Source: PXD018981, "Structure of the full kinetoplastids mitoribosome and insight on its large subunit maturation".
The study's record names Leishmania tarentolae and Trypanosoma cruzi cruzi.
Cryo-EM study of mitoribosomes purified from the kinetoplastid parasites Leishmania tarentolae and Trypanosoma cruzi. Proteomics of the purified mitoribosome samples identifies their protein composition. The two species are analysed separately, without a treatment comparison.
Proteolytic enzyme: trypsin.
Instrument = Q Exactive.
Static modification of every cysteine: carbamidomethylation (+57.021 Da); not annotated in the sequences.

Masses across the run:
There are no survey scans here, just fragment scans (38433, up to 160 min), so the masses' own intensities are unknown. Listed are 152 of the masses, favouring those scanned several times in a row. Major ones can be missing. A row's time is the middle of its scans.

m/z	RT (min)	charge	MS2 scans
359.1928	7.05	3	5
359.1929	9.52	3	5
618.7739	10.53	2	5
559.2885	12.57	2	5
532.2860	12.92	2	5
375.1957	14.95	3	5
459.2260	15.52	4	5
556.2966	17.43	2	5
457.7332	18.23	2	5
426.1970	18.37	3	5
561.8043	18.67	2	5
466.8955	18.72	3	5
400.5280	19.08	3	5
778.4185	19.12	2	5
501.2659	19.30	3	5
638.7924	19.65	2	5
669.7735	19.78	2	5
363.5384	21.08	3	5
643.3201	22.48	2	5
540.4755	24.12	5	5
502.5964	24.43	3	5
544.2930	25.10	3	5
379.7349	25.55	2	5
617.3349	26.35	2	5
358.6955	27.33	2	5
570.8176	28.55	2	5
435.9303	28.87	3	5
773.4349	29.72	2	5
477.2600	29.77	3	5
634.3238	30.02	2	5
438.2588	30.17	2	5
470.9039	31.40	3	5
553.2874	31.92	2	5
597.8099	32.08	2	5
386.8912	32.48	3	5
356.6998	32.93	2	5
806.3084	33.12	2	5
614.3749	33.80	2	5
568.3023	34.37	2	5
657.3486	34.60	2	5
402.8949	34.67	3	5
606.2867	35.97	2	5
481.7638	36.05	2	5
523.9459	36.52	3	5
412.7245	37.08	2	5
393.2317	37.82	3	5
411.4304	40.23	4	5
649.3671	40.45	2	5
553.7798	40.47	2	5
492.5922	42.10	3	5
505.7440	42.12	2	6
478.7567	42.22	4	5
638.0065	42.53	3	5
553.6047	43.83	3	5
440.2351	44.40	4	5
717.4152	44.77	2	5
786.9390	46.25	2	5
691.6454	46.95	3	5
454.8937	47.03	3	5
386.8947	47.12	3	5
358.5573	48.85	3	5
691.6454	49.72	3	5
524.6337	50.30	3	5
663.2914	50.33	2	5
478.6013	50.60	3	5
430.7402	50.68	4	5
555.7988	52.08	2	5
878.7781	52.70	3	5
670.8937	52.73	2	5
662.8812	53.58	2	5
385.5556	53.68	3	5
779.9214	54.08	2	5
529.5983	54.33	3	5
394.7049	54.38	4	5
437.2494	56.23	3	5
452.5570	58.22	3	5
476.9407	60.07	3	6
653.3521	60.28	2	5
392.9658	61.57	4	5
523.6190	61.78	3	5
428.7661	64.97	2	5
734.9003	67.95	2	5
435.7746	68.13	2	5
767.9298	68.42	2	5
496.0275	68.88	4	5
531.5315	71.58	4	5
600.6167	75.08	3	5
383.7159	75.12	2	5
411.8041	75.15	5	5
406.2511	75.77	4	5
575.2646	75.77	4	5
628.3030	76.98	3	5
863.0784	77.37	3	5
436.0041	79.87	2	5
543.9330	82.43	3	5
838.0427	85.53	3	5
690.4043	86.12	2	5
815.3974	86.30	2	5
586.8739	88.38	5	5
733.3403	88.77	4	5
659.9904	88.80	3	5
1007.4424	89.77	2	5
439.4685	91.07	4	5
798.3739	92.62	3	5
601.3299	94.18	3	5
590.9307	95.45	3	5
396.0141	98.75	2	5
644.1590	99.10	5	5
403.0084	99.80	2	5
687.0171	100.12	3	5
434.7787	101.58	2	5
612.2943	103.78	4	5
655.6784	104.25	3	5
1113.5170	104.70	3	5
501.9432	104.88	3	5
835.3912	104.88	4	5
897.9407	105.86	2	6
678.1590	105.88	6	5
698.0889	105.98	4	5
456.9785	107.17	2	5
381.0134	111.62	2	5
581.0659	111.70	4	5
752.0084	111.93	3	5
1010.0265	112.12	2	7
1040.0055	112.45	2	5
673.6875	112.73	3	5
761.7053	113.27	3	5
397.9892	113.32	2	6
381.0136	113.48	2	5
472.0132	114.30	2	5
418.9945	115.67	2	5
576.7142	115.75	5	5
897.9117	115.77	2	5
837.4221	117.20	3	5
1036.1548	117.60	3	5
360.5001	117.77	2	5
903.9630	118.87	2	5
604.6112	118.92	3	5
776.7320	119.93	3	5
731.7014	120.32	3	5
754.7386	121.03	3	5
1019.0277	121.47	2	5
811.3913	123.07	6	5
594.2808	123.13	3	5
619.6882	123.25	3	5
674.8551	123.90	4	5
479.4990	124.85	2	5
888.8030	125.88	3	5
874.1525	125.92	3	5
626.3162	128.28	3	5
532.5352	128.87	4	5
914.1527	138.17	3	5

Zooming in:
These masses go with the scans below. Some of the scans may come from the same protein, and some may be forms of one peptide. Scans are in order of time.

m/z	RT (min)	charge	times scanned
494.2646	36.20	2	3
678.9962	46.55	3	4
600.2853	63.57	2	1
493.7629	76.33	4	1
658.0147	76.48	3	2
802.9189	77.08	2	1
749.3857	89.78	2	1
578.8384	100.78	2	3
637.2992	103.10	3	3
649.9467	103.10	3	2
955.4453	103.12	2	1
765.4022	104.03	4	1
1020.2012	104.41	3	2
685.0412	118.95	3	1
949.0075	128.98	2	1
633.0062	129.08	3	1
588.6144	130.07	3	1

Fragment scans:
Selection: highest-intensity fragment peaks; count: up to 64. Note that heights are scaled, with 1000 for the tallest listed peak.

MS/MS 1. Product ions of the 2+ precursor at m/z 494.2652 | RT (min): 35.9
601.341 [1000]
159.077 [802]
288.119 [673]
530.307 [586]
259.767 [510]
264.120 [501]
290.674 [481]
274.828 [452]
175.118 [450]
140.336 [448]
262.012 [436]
Peptide: SAEVAVANAR
Match probability: 0.99
Protein: Uncharacterized protein (ECC02_002953, A0A7J6YD77, Trypanosoma cruzi)
Fragment annotation:
159.08 → b(2)
175.12 → y(1)
288.12 → b(3)
530.31 → y(5)
601.34 → y(6)

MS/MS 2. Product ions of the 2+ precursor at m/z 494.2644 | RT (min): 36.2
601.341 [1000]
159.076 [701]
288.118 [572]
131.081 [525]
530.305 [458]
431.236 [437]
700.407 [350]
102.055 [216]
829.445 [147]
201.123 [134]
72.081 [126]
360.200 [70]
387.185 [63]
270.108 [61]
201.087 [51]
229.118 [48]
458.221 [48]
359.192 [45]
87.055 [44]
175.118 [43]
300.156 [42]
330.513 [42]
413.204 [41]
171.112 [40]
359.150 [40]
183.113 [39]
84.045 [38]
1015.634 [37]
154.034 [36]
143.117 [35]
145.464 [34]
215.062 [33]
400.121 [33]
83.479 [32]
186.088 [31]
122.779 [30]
The same precursor as scan 1 and at about the same time. Shared peaks include that scan's b(2), b(3), y(1), y(5) and y(6).
Peptide: SAEVAVANAR
Match probability: 0.99
Protein: Uncharacterized protein (ECC02_002953, A0A7J6YD77, Trypanosoma cruzi)
Fragment annotation:
72.08 → immonium V
84.05 → immonium E-H2O
87.06 → immonium N
102.06 → immonium E
131.08 → a(2)
143.12 → internal VA-CO
159.08 → b(2)
171.11 → internal VA
175.12 → y(1)
186.09 → internal AN
201.09 → internal AE
201.12 → internal EV-CO
229.12 → internal EV
270.11 → b(3)-H2O
288.12 → b(3)
300.16 → internal AEV
359.19 → a(4)
360.20 → y(3)
387.19 → b(4)
431.24 → y(4)
458.22 → b(5)
530.31 → y(5)
601.34 → y(6)
700.41 → y(7)
829.45 → y(8)

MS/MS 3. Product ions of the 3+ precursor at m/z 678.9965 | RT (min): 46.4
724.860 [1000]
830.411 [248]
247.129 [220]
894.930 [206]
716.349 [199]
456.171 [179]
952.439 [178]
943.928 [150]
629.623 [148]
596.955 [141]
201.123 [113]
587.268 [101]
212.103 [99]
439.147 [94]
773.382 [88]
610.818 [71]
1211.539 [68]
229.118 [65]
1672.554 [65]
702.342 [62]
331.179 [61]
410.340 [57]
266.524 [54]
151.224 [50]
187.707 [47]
Peptide: unknown

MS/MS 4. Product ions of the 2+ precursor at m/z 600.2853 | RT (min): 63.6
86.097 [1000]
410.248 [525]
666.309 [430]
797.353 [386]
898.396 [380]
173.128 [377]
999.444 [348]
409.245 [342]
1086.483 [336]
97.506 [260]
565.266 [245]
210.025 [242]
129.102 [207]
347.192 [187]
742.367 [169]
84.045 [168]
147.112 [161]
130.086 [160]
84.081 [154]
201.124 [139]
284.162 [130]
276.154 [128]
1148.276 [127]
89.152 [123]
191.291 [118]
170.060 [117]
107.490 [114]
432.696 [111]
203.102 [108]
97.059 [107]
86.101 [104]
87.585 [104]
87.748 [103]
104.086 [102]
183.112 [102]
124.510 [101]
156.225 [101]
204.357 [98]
Peptide: LSTTMTSMAEK
Match probability: 0.99
Protein: Uncharacterized protein (ECC02_002953, A0A7J6YD77, Trypanosoma cruzi)
Fragment annotation:
84.05 → immonium E-H2O
84.08 → immonium K-NH3
86.10 → immonium L/I
129.10 → y(1)-H2O
130.09 → y(1)-NH3
147.11 → y(1)
173.13 → a(2)
183.11 → b(2)-H2O
201.12 → b(2)
203.10 → internal TT
276.15 → y(2)
284.16 → b(3)-H2O
347.19 → y(3)
565.27 → y(5)
666.31 → y(6)
797.35 → y(7)
898.40 → y(8)
999.44 → y(9)
1086.48 → y(10)

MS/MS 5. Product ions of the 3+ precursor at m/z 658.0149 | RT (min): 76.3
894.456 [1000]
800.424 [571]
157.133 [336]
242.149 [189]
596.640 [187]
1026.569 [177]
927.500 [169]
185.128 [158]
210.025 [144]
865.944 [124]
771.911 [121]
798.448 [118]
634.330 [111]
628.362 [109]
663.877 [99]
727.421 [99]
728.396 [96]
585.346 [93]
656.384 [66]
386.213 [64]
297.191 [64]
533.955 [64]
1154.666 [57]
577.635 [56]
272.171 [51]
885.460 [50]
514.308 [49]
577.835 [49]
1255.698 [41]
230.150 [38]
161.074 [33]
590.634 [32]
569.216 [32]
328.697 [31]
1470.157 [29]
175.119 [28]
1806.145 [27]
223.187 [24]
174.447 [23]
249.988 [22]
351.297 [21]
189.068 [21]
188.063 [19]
Peptide: ALGMGSEATKVEAAAAKNPR
Match probability: 0.99
Protein: Uncharacterized protein (ECC02_002953, A0A7J6YD77, Trypanosoma cruzi)
Fragment annotation:
157.13 → a(2)
161.07 → internal GM-CO
175.12 → y(1)
185.13 → b(2)
189.07 → internal GM
230.15 → internal TK
242.15 → b(3)
272.17 → y(2)
328.70 → y(6)++
386.21 → y(3)
514.31 → y(4)
577.64 → y(17)+++
577.84 → y(11)++
585.35 → y(5)
596.64 → y(18)+++
628.36 → y(12)++
634.33 → y(19)+++
656.38 → y(6)
663.88 → y(13)++
727.42 → y(7)
728.40 → y(14)++
771.91 → y(15)++
800.42 → y(16)++
865.94 → y(17)++
894.46 → y(18)++
927.50 → y(9)
1026.57 → y(10)
1154.67 → y(11)
1255.70 → y(12)

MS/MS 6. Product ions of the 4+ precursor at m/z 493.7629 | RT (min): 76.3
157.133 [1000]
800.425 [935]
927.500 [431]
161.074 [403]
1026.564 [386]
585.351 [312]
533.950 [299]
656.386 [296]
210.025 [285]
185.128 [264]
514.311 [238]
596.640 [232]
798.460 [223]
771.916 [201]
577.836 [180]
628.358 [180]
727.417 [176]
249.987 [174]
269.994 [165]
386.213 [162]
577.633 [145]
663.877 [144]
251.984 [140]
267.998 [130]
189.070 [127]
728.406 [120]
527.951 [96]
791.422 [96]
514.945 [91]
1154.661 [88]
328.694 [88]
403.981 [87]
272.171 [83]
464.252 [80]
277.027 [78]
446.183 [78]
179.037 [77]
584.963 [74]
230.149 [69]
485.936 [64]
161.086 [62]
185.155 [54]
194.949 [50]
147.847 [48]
The same neutral mass as scan 5, at another charge and at about the same time. Recurring here: that scan's y(11)++, y(12)++, y(13)++, y(14)++, y(15)++, y(16)++, y(17)+++ and y(18)+++.
Peptide: ALGMGSEATKVEAAAAKNPR
Match probability: 0.99
Protein: Uncharacterized protein (ECC02_002953, A0A7J6YD77, Trypanosoma cruzi)
Fragment annotation:
157.13 → a(2)
161.07 → internal GM-CO
185.13 → b(2)
189.07 → internal GM
230.15 → internal TK
272.17 → y(2)
328.69 → y(6)++
386.21 → y(3)
464.25 → y(9)++
485.94 → y(14)+++
514.31 → y(4)
514.95 → y(15)+++
533.95 → y(16)+++
577.63 → y(17)+++
577.84 → y(11)++
585.35 → y(5)
596.64 → y(18)+++
628.36 → y(12)++
656.39 → y(6)
663.88 → y(13)++
727.42 → y(7)
728.41 → y(14)++
771.92 → y(15)++
791.42 → y(16)-H2O++
798.46 → y(8)
800.43 → y(16)++
927.50 → y(9)
1026.56 → y(10)
1154.66 → y(11)

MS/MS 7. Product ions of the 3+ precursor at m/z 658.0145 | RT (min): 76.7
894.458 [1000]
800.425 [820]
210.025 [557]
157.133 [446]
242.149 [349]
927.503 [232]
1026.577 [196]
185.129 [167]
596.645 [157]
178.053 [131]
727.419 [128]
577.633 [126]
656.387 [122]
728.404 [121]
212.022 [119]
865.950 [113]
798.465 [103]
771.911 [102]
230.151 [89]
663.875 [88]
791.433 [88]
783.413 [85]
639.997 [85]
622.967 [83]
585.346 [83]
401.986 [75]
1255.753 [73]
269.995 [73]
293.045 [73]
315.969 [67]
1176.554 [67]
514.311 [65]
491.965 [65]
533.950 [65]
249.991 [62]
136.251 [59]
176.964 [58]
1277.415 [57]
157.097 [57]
Same neutral mass as scan 6, in a different charge state and at about the same time. Recurring here: that scan's y(9), y(10), y(13)++, y(14)++, y(15)++, y(16)++, y(17)+++ and y(18)+++.
Peptide: ALGMGSEATKVEAAAAKNPR
Match probability: 0.99
Protein: Uncharacterized protein (ECC02_002953, A0A7J6YD77, Trypanosoma cruzi)
Fragment annotation:
157.13 → a(2)
185.13 → b(2)
230.15 → internal TK
242.15 → b(3)
514.31 → y(4)
577.63 → y(17)+++
585.35 → y(5)
596.65 → y(18)+++
656.39 → y(6)
663.88 → y(13)++
727.42 → y(7)
728.40 → y(14)++
771.91 → y(15)++
791.43 → y(16)-H2O++
798.47 → y(8)
800.43 → y(16)++
865.95 → y(17)++
894.46 → y(18)++
927.50 → y(9)
1026.58 → y(10)

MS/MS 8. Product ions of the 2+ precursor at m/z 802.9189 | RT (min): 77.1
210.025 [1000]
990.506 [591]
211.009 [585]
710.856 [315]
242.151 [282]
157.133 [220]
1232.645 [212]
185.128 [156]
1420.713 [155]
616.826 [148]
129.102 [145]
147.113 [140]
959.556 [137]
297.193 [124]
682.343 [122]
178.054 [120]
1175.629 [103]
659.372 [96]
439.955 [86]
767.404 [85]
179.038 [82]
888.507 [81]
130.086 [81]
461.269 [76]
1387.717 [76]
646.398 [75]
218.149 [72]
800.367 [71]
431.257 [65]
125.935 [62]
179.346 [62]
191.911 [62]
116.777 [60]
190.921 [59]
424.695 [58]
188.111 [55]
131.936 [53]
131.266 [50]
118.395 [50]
Compared with scan 7, the neutral mass is about 367.20 Da lighter. The peaks in common include scan 7's b(2) and b(3). Moved by the same mass, divided by the ion's charge: scan 7's y(4) to 147.11 (y(1) here), y(5) to 218.15 (y(2) here), y(8) to 431.26 (y(5) here), y(10) to 659.37 (y(7) here), y(16)++ to 616.83 (y(13)++ here).
Peptide: ALGMGSEATKVEAAAAK
Match probability: 0.99
Protein: Uncharacterized protein (ECC02_002953, A0A7J6YD77, Trypanosoma cruzi)
Fragment annotation:
129.10 → y(1)-H2O
130.09 → y(1)-NH3
147.11 → y(1)
157.13 → a(2)
185.13 → b(2)
218.15 → y(2)
242.15 → b(3)
431.26 → y(5)
616.83 → y(13)++
659.37 → y(7)
682.34 → y(14)++
710.86 → y(15)++
767.40 → y(16)++
800.37 → b(9)-H2O
888.51 → y(9)
959.56 → y(10)
1175.63 → y(12)
1232.65 → y(13)
1420.71 → y(15)

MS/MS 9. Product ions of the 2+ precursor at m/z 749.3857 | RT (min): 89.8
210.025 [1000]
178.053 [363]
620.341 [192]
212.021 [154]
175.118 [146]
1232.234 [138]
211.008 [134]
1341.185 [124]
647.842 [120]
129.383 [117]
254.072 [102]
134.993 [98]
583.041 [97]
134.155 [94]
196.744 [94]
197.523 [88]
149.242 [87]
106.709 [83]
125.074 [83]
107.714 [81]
Peptide: no confident match

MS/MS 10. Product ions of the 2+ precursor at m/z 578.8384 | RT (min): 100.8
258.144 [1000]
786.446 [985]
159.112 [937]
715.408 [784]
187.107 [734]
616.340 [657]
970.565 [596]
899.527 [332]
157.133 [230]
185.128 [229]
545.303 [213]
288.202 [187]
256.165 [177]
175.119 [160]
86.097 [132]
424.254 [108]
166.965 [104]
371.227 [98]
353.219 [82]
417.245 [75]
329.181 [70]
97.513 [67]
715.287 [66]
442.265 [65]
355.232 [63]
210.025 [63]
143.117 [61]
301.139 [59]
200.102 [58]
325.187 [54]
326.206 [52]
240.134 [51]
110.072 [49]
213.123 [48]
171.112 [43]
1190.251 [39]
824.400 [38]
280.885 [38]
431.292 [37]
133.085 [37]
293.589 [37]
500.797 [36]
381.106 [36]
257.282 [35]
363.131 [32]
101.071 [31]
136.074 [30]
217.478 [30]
Peptide: SVALAVAQELR
Match probability: 0.99
Protein: Uncharacterized protein (ECC02_002953, A0A7J6YD77, Trypanosoma cruzi)
Fragment annotation:
86.10 → immonium L/I
101.07 → immonium Q
143.12 → internal VA-CO
157.13 → internal AL-CO
159.11 → a(2)
171.11 → internal VA
175.12 → y(1)
185.13 → internal AL
187.11 → b(2)
200.10 → internal AQ
240.13 → b(3)-H2O
256.17 → internal ALA
258.14 → b(3)
288.20 → y(2)
353.22 → b(4)-H2O
355.23 → internal VALA
371.23 → b(4)
417.25 → y(3)
424.25 → b(5)-H2O
442.27 → b(5)
545.30 → y(4)
616.34 → y(5)
715.41 → y(6)
786.45 → y(7)
899.53 → y(8)
970.57 → y(9)

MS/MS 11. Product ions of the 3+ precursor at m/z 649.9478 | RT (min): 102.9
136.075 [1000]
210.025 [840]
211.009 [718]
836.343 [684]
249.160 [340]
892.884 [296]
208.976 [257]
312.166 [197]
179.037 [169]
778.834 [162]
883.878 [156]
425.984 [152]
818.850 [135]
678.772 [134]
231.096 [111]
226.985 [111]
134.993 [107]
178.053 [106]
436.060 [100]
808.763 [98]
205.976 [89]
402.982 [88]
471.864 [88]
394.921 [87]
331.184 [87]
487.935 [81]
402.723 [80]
Peptide: YLDSLAEYDAEEAKHGV and a calcium ion in place of two protons (+37.947 Da), position not fixed by the fragments
Match probability: 0.40
Protein: Uncharacterized protein (ECC02_000424, A0A7J6YHR1, Trypanosoma cruzi), if the peptide is right
Fragment annotation:
136.08 → immonium Y
249.16 → a(2)
312.17 → y(3)
678.77 → y(12)++
778.83 → y(14)++
836.34 → y(15)++
883.88 → y(16)-H2O++
892.88 → y(16)++

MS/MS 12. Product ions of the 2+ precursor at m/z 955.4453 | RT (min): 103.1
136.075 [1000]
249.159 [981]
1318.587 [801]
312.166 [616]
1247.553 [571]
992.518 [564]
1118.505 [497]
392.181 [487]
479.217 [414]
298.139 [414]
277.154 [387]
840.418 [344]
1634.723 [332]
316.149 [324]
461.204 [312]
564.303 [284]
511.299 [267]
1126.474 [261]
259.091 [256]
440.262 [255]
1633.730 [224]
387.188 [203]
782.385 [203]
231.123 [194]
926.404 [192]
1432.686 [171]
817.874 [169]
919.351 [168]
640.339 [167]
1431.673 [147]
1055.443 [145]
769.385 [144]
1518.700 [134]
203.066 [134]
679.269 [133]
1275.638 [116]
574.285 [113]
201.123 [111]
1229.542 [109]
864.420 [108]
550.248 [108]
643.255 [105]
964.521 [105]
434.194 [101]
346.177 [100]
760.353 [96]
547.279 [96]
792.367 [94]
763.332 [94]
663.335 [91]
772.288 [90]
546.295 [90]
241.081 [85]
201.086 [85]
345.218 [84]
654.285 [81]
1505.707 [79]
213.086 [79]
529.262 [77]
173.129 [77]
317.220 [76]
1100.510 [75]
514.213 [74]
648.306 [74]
Peptide: YLDSLAEYDAEEAKHGV
Match probability: 0.99
Protein: Uncharacterized protein (ECC02_000424, A0A7J6YHR1, Trypanosoma cruzi)
Fragment annotation:
136.08 → immonium Y
173.13 → internal SL-CO
201.09 → internal AE
201.12 → internal SL
203.07 → internal DS
241.08 → internal EE-H2O
249.16 → a(2)
259.09 → internal EE
277.15 → b(2)
298.14 → internal LDS-H2O
312.17 → y(3)
316.15 → internal LDS
387.19 → internal DSLA
392.18 → b(3)
440.26 → y(4)
461.20 → b(4)-H2O
479.22 → b(4)
511.30 → y(5)
574.29 → b(5)-H2O
640.34 → y(6)
663.34 → b(6)
769.39 → y(7)
840.42 → y(8)
1118.51 → y(10)
1229.54 → y(11)-H2O
1247.55 → y(11)
1318.59 → y(12)
1431.67 → y(13)
1432.69 → y(13) M+1
1518.70 → y(14)
1633.73 → y(15)
1634.72 → y(15) M+1
Probable co-eluting peptide: KPPSGWEPIPDATEEEE, 2+, precursor 955.94. Ions: b(7) 782.39, y(8) 919.35, b(9) 992.52, b(12) 1275.64

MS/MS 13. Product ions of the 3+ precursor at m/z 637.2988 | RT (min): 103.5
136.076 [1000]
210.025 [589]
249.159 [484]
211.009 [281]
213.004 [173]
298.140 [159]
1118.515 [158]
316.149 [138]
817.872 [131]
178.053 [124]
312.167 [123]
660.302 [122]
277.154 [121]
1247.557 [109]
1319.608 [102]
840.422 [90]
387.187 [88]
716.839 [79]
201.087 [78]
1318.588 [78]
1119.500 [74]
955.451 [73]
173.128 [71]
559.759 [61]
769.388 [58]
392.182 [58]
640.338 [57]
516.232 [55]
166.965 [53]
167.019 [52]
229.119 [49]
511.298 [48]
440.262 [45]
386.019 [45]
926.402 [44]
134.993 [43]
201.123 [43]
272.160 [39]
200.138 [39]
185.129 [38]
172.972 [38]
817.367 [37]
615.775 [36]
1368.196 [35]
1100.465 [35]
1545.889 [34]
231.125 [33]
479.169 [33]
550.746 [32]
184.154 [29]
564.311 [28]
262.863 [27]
Same neutral mass as scan 12, at another charge and at about the same time. Shared peaks include that scan's y(4), y(5), y(6), y(7), y(8), y(10), y(11) and y(12).
Peptide: YLDSLAEYDAEEAKHGV
Match probability: 0.99
Protein: Uncharacterized protein (ECC02_000424, A0A7J6YHR1, Trypanosoma cruzi)
Fragment annotation:
136.08 → immonium Y
173.13 → internal SL-CO
185.13 → internal LA
200.14 → internal AK
201.09 → internal AE
201.12 → internal SL
229.12 → internal LD
249.16 → a(2)
272.16 → internal SLA
277.15 → b(2)
298.14 → internal LDS-H2O
312.17 → y(3)
316.15 → internal LDS
387.19 → internal DSLA
392.18 → b(3)
440.26 → y(4)
511.30 → y(5)
550.75 → y(10)-H2O++
559.76 → y(10)++
615.78 → y(11)-NH3++
640.34 → y(6)
769.39 → y(7)
817.37 → y(15)++
840.42 → y(8)
955.45 → b(8)
1118.52 → y(10)
1247.56 → y(11)
1318.59 → y(12)

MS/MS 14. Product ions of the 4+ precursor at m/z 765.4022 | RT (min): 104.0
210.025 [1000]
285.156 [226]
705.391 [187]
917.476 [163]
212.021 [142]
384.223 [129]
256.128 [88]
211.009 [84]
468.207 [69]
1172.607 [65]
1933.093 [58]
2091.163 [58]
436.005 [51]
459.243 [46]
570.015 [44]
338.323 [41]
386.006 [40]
Peptide: NAVVVGPETPVGVHTSVTAAPASPDPAYAGVK
Match probability: 0.60
Protein: Uncharacterized protein (ECC02_002953, A0A7J6YD77, Trypanosoma cruzi), if the peptide is right
Fragment annotation:
256.13 → internal PAS
285.16 → b(3)
384.22 → b(4)
459.24 → y(9)++
468.21 → internal PASPD
705.39 → y(7)
917.48 → y(9)
1172.61 → y(12)

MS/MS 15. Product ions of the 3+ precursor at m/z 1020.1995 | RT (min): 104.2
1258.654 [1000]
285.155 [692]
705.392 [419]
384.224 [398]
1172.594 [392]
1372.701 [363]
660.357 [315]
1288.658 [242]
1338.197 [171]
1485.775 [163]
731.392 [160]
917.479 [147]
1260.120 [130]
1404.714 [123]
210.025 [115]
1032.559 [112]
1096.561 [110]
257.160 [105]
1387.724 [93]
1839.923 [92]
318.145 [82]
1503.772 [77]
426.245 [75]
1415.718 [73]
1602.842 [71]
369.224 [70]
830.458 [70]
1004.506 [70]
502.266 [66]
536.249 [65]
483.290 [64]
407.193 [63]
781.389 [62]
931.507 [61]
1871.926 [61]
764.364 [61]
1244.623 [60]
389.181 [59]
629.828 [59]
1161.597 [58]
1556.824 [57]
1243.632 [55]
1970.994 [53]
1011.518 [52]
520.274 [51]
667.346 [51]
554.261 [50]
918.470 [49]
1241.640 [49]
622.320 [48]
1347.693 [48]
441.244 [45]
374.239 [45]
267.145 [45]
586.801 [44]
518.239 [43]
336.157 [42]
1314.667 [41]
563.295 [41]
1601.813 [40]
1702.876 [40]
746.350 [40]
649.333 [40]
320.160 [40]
Peptide: NAVVVGPETPVGVHTSVTAAPASPDPAYAGVK
Match probability: 0.99
Protein: Uncharacterized protein (ECC02_002953, A0A7J6YD77, Trypanosoma cruzi)
Fragment annotation:
257.16 → a(3)
267.15 → b(3)-H2O
285.16 → b(3)
374.24 → y(4)
384.22 → b(4)
483.29 → b(5)
520.27 → y(5)-NH3
586.80 → y(12)++
622.32 → y(13)++
649.33 → y(14)-NH3++
705.39 → y(7)
917.48 → y(9)
1004.51 → y(10)
1096.56 → y(23)++
1172.59 → y(12)
1243.63 → y(13)
1288.66 → y(27)++
1314.67 → y(14)
1338.20 → y(28)++
1387.72 → y(29)++
1415.72 → y(15)
1601.81 → y(17)
1702.88 → y(18)
1839.92 → y(19)

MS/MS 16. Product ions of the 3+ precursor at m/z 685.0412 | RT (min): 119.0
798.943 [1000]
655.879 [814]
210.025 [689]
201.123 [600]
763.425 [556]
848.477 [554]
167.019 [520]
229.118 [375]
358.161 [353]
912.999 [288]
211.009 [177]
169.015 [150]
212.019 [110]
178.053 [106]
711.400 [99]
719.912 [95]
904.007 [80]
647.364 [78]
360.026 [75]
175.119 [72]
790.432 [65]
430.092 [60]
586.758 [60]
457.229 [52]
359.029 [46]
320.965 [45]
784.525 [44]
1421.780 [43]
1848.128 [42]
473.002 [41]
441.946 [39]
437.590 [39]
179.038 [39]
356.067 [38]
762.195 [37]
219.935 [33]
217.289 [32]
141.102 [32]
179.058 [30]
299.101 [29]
Peptide: DLEVASQPQVSDVLAVARR
Match probability: 0.90
Protein: Pyruvate dehydrogenase E1 component subunit beta (C3747_20g79, A0A2V2XA32, Trypanosoma cruzi)
Fragment annotation:
175.12 → y(1)
201.12 → a(2)
229.12 → b(2)
358.16 → b(3)
457.23 → b(4)
647.36 → y(12)-NH3++
655.88 → y(12)++
711.40 → y(13)-NH3++
719.91 → y(13)++
763.43 → y(14)++
790.43 → y(15)-NH3++
798.94 → y(15)++
848.48 → y(16)++
913.00 → y(17)++
1421.78 → y(13)-NH3

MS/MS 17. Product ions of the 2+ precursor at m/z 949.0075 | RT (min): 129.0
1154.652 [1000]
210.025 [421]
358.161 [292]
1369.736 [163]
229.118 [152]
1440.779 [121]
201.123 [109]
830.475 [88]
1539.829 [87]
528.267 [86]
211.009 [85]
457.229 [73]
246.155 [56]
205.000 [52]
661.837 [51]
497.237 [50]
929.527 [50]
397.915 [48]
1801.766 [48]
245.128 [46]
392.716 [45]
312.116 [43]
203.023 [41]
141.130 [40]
Against scan 16, this peptide measures about 156.10 Da lighter. The peaks in common include that scan's b(2), b(3) and b(4).
Peptide: DLEVASQPQVSDVLAVAR
Match probability: 0.90
Protein: Pyruvate dehydrogenase E1 component subunit beta (C3747_20g79, A0A2V2XA32, Trypanosoma cruzi)
Fragment annotation:
201.12 → a(2)
229.12 → b(2)
246.16 → y(2)
358.16 → b(3)
457.23 → b(4)
528.27 → b(5)
830.48 → y(8)
1154.65 → y(11)
1369.74 → y(13)
1440.78 → y(14)

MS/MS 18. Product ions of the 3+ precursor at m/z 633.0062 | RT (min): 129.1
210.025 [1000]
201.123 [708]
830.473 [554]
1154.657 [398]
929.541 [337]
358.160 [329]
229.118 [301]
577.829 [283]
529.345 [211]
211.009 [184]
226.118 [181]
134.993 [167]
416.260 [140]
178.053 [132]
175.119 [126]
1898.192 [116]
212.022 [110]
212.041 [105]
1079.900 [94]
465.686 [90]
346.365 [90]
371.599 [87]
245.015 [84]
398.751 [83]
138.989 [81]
The same neutral mass as scan 17, at another charge and at about the same time. The peaks in common include that scan's b(2), b(3), y(8) and y(11).
Peptide: DLEVASQPQVSDVLAVAR
Match probability: 0.90
Protein: Pyruvate dehydrogenase E1 component subunit beta (C3747_20g79, A0A2V2XA32, Trypanosoma cruzi)
Fragment annotation:
175.12 → y(1)
201.12 → a(2)
226.12 → internal QP
229.12 → b(2)
358.16 → b(3)
416.26 → y(4)
529.35 → y(5)
577.83 → y(11)++
830.47 → y(8)
929.54 → y(9)
1154.66 → y(11)

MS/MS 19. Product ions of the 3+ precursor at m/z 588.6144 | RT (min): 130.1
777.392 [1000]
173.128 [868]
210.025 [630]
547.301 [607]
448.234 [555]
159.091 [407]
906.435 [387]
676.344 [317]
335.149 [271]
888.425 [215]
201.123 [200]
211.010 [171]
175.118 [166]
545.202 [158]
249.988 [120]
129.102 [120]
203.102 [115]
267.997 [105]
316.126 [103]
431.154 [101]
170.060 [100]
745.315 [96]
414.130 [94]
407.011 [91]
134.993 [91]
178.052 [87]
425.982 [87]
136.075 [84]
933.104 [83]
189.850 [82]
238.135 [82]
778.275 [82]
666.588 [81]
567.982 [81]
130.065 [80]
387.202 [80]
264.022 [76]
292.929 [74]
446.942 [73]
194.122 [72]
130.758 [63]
Peptide: TVWEDNIETEVLCR
Match probability: 0.99
Protein: Uncharacterized protein (ECC02_000424, A0A7J6YHR1, Trypanosoma cruzi)
Fragment annotation:
159.09 → immonium W
173.13 → a(2)
175.12 → y(1)
201.12 → b(2)
316.13 → internal WE
335.15 → y(2)
387.20 → b(3)
431.15 → internal WED
448.23 → y(3)
545.20 → internal WEDN
547.30 → y(4)
676.34 → y(5)
745.32 → b(6)
777.39 → y(6)
888.43 → y(7)-H2O
906.44 → y(7)

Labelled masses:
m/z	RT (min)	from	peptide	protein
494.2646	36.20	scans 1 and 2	SAEVAVANAR	Uncharacterized protein (A0A7J6YD77)
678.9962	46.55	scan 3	unlabelled	-
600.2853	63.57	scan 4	LSTTMTSMAEK	Uncharacterized protein (A0A7J6YD77)
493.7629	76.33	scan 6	ALGMGSEATKVEAAAAKNPR	Uncharacterized protein (A0A7J6YD77)
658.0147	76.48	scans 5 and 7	ALGMGSEATKVEAAAAKNPR	Uncharacterized protein (A0A7J6YD77)
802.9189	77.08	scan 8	ALGMGSEATKVEAAAAK	Uncharacterized protein (A0A7J6YD77)
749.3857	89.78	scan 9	unlabelled	-
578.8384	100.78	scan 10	SVALAVAQELR	Uncharacterized protein (A0A7J6YD77)
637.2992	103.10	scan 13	YLDSLAEYDAEEAKHGV	Uncharacterized protein (A0A7J6YHR1)
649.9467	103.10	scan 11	YLDSLAEYDAEEAKHGV with a calcium ion in place of two protons (+37.947 Da) (unlocalised) (only a guess)	Uncharacterized protein (A0A7J6YHR1), if the peptide is right
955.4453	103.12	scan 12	YLDSLAEYDAEEAKHGV	Uncharacterized protein (A0A7J6YHR1)
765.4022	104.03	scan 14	NAVVVGPETPVGVHTSVTAAPASPDPAYAGVK (uncertain)	Uncharacterized protein (A0A7J6YD77), if the peptide is right
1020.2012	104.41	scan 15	NAVVVGPETPVGVHTSVTAAPASPDPAYAGVK	Uncharacterized protein (A0A7J6YD77)
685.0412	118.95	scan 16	DLEVASQPQVSDVLAVARR	Pyruvate dehydrogenase E1 component subunit beta (A0A2V2XA32)
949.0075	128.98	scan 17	DLEVASQPQVSDVLAVAR	Pyruvate dehydrogenase E1 component subunit beta (A0A2V2XA32)
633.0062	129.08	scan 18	DLEVASQPQVSDVLAVAR	Pyruvate dehydrogenase E1 component subunit beta (A0A2V2XA32)
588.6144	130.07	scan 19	TVWEDNIETEVLCR	Uncharacterized protein (A0A7J6YHR1)

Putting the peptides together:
- Scans 1, 2, 4, 5, 6, 7, 8, 10 and 15: 6 peptides of Uncharacterized protein (ECC02_002953, A0A7J6YD77, Trypanosoma cruzi). These scans cover residues 32-74, 120-129 and 232-262 of its 268 residues. Scan 14 may belong here too.
- Scans 12, 13 and 19: 2 peptides of Uncharacterized protein (ECC02_000424, A0A7J6YHR1, Trypanosoma cruzi). These scans cover residues 252-282 of its 282 residues. Scan 11 may belong here too.
- Scans 16, 17 and 18: 2 peptides of Pyruvate dehydrogenase E1 component subunit beta (C3747_20g79, A0A2V2XA32, Trypanosoma cruzi). These scans cover residues 326-344 of its 347 residues.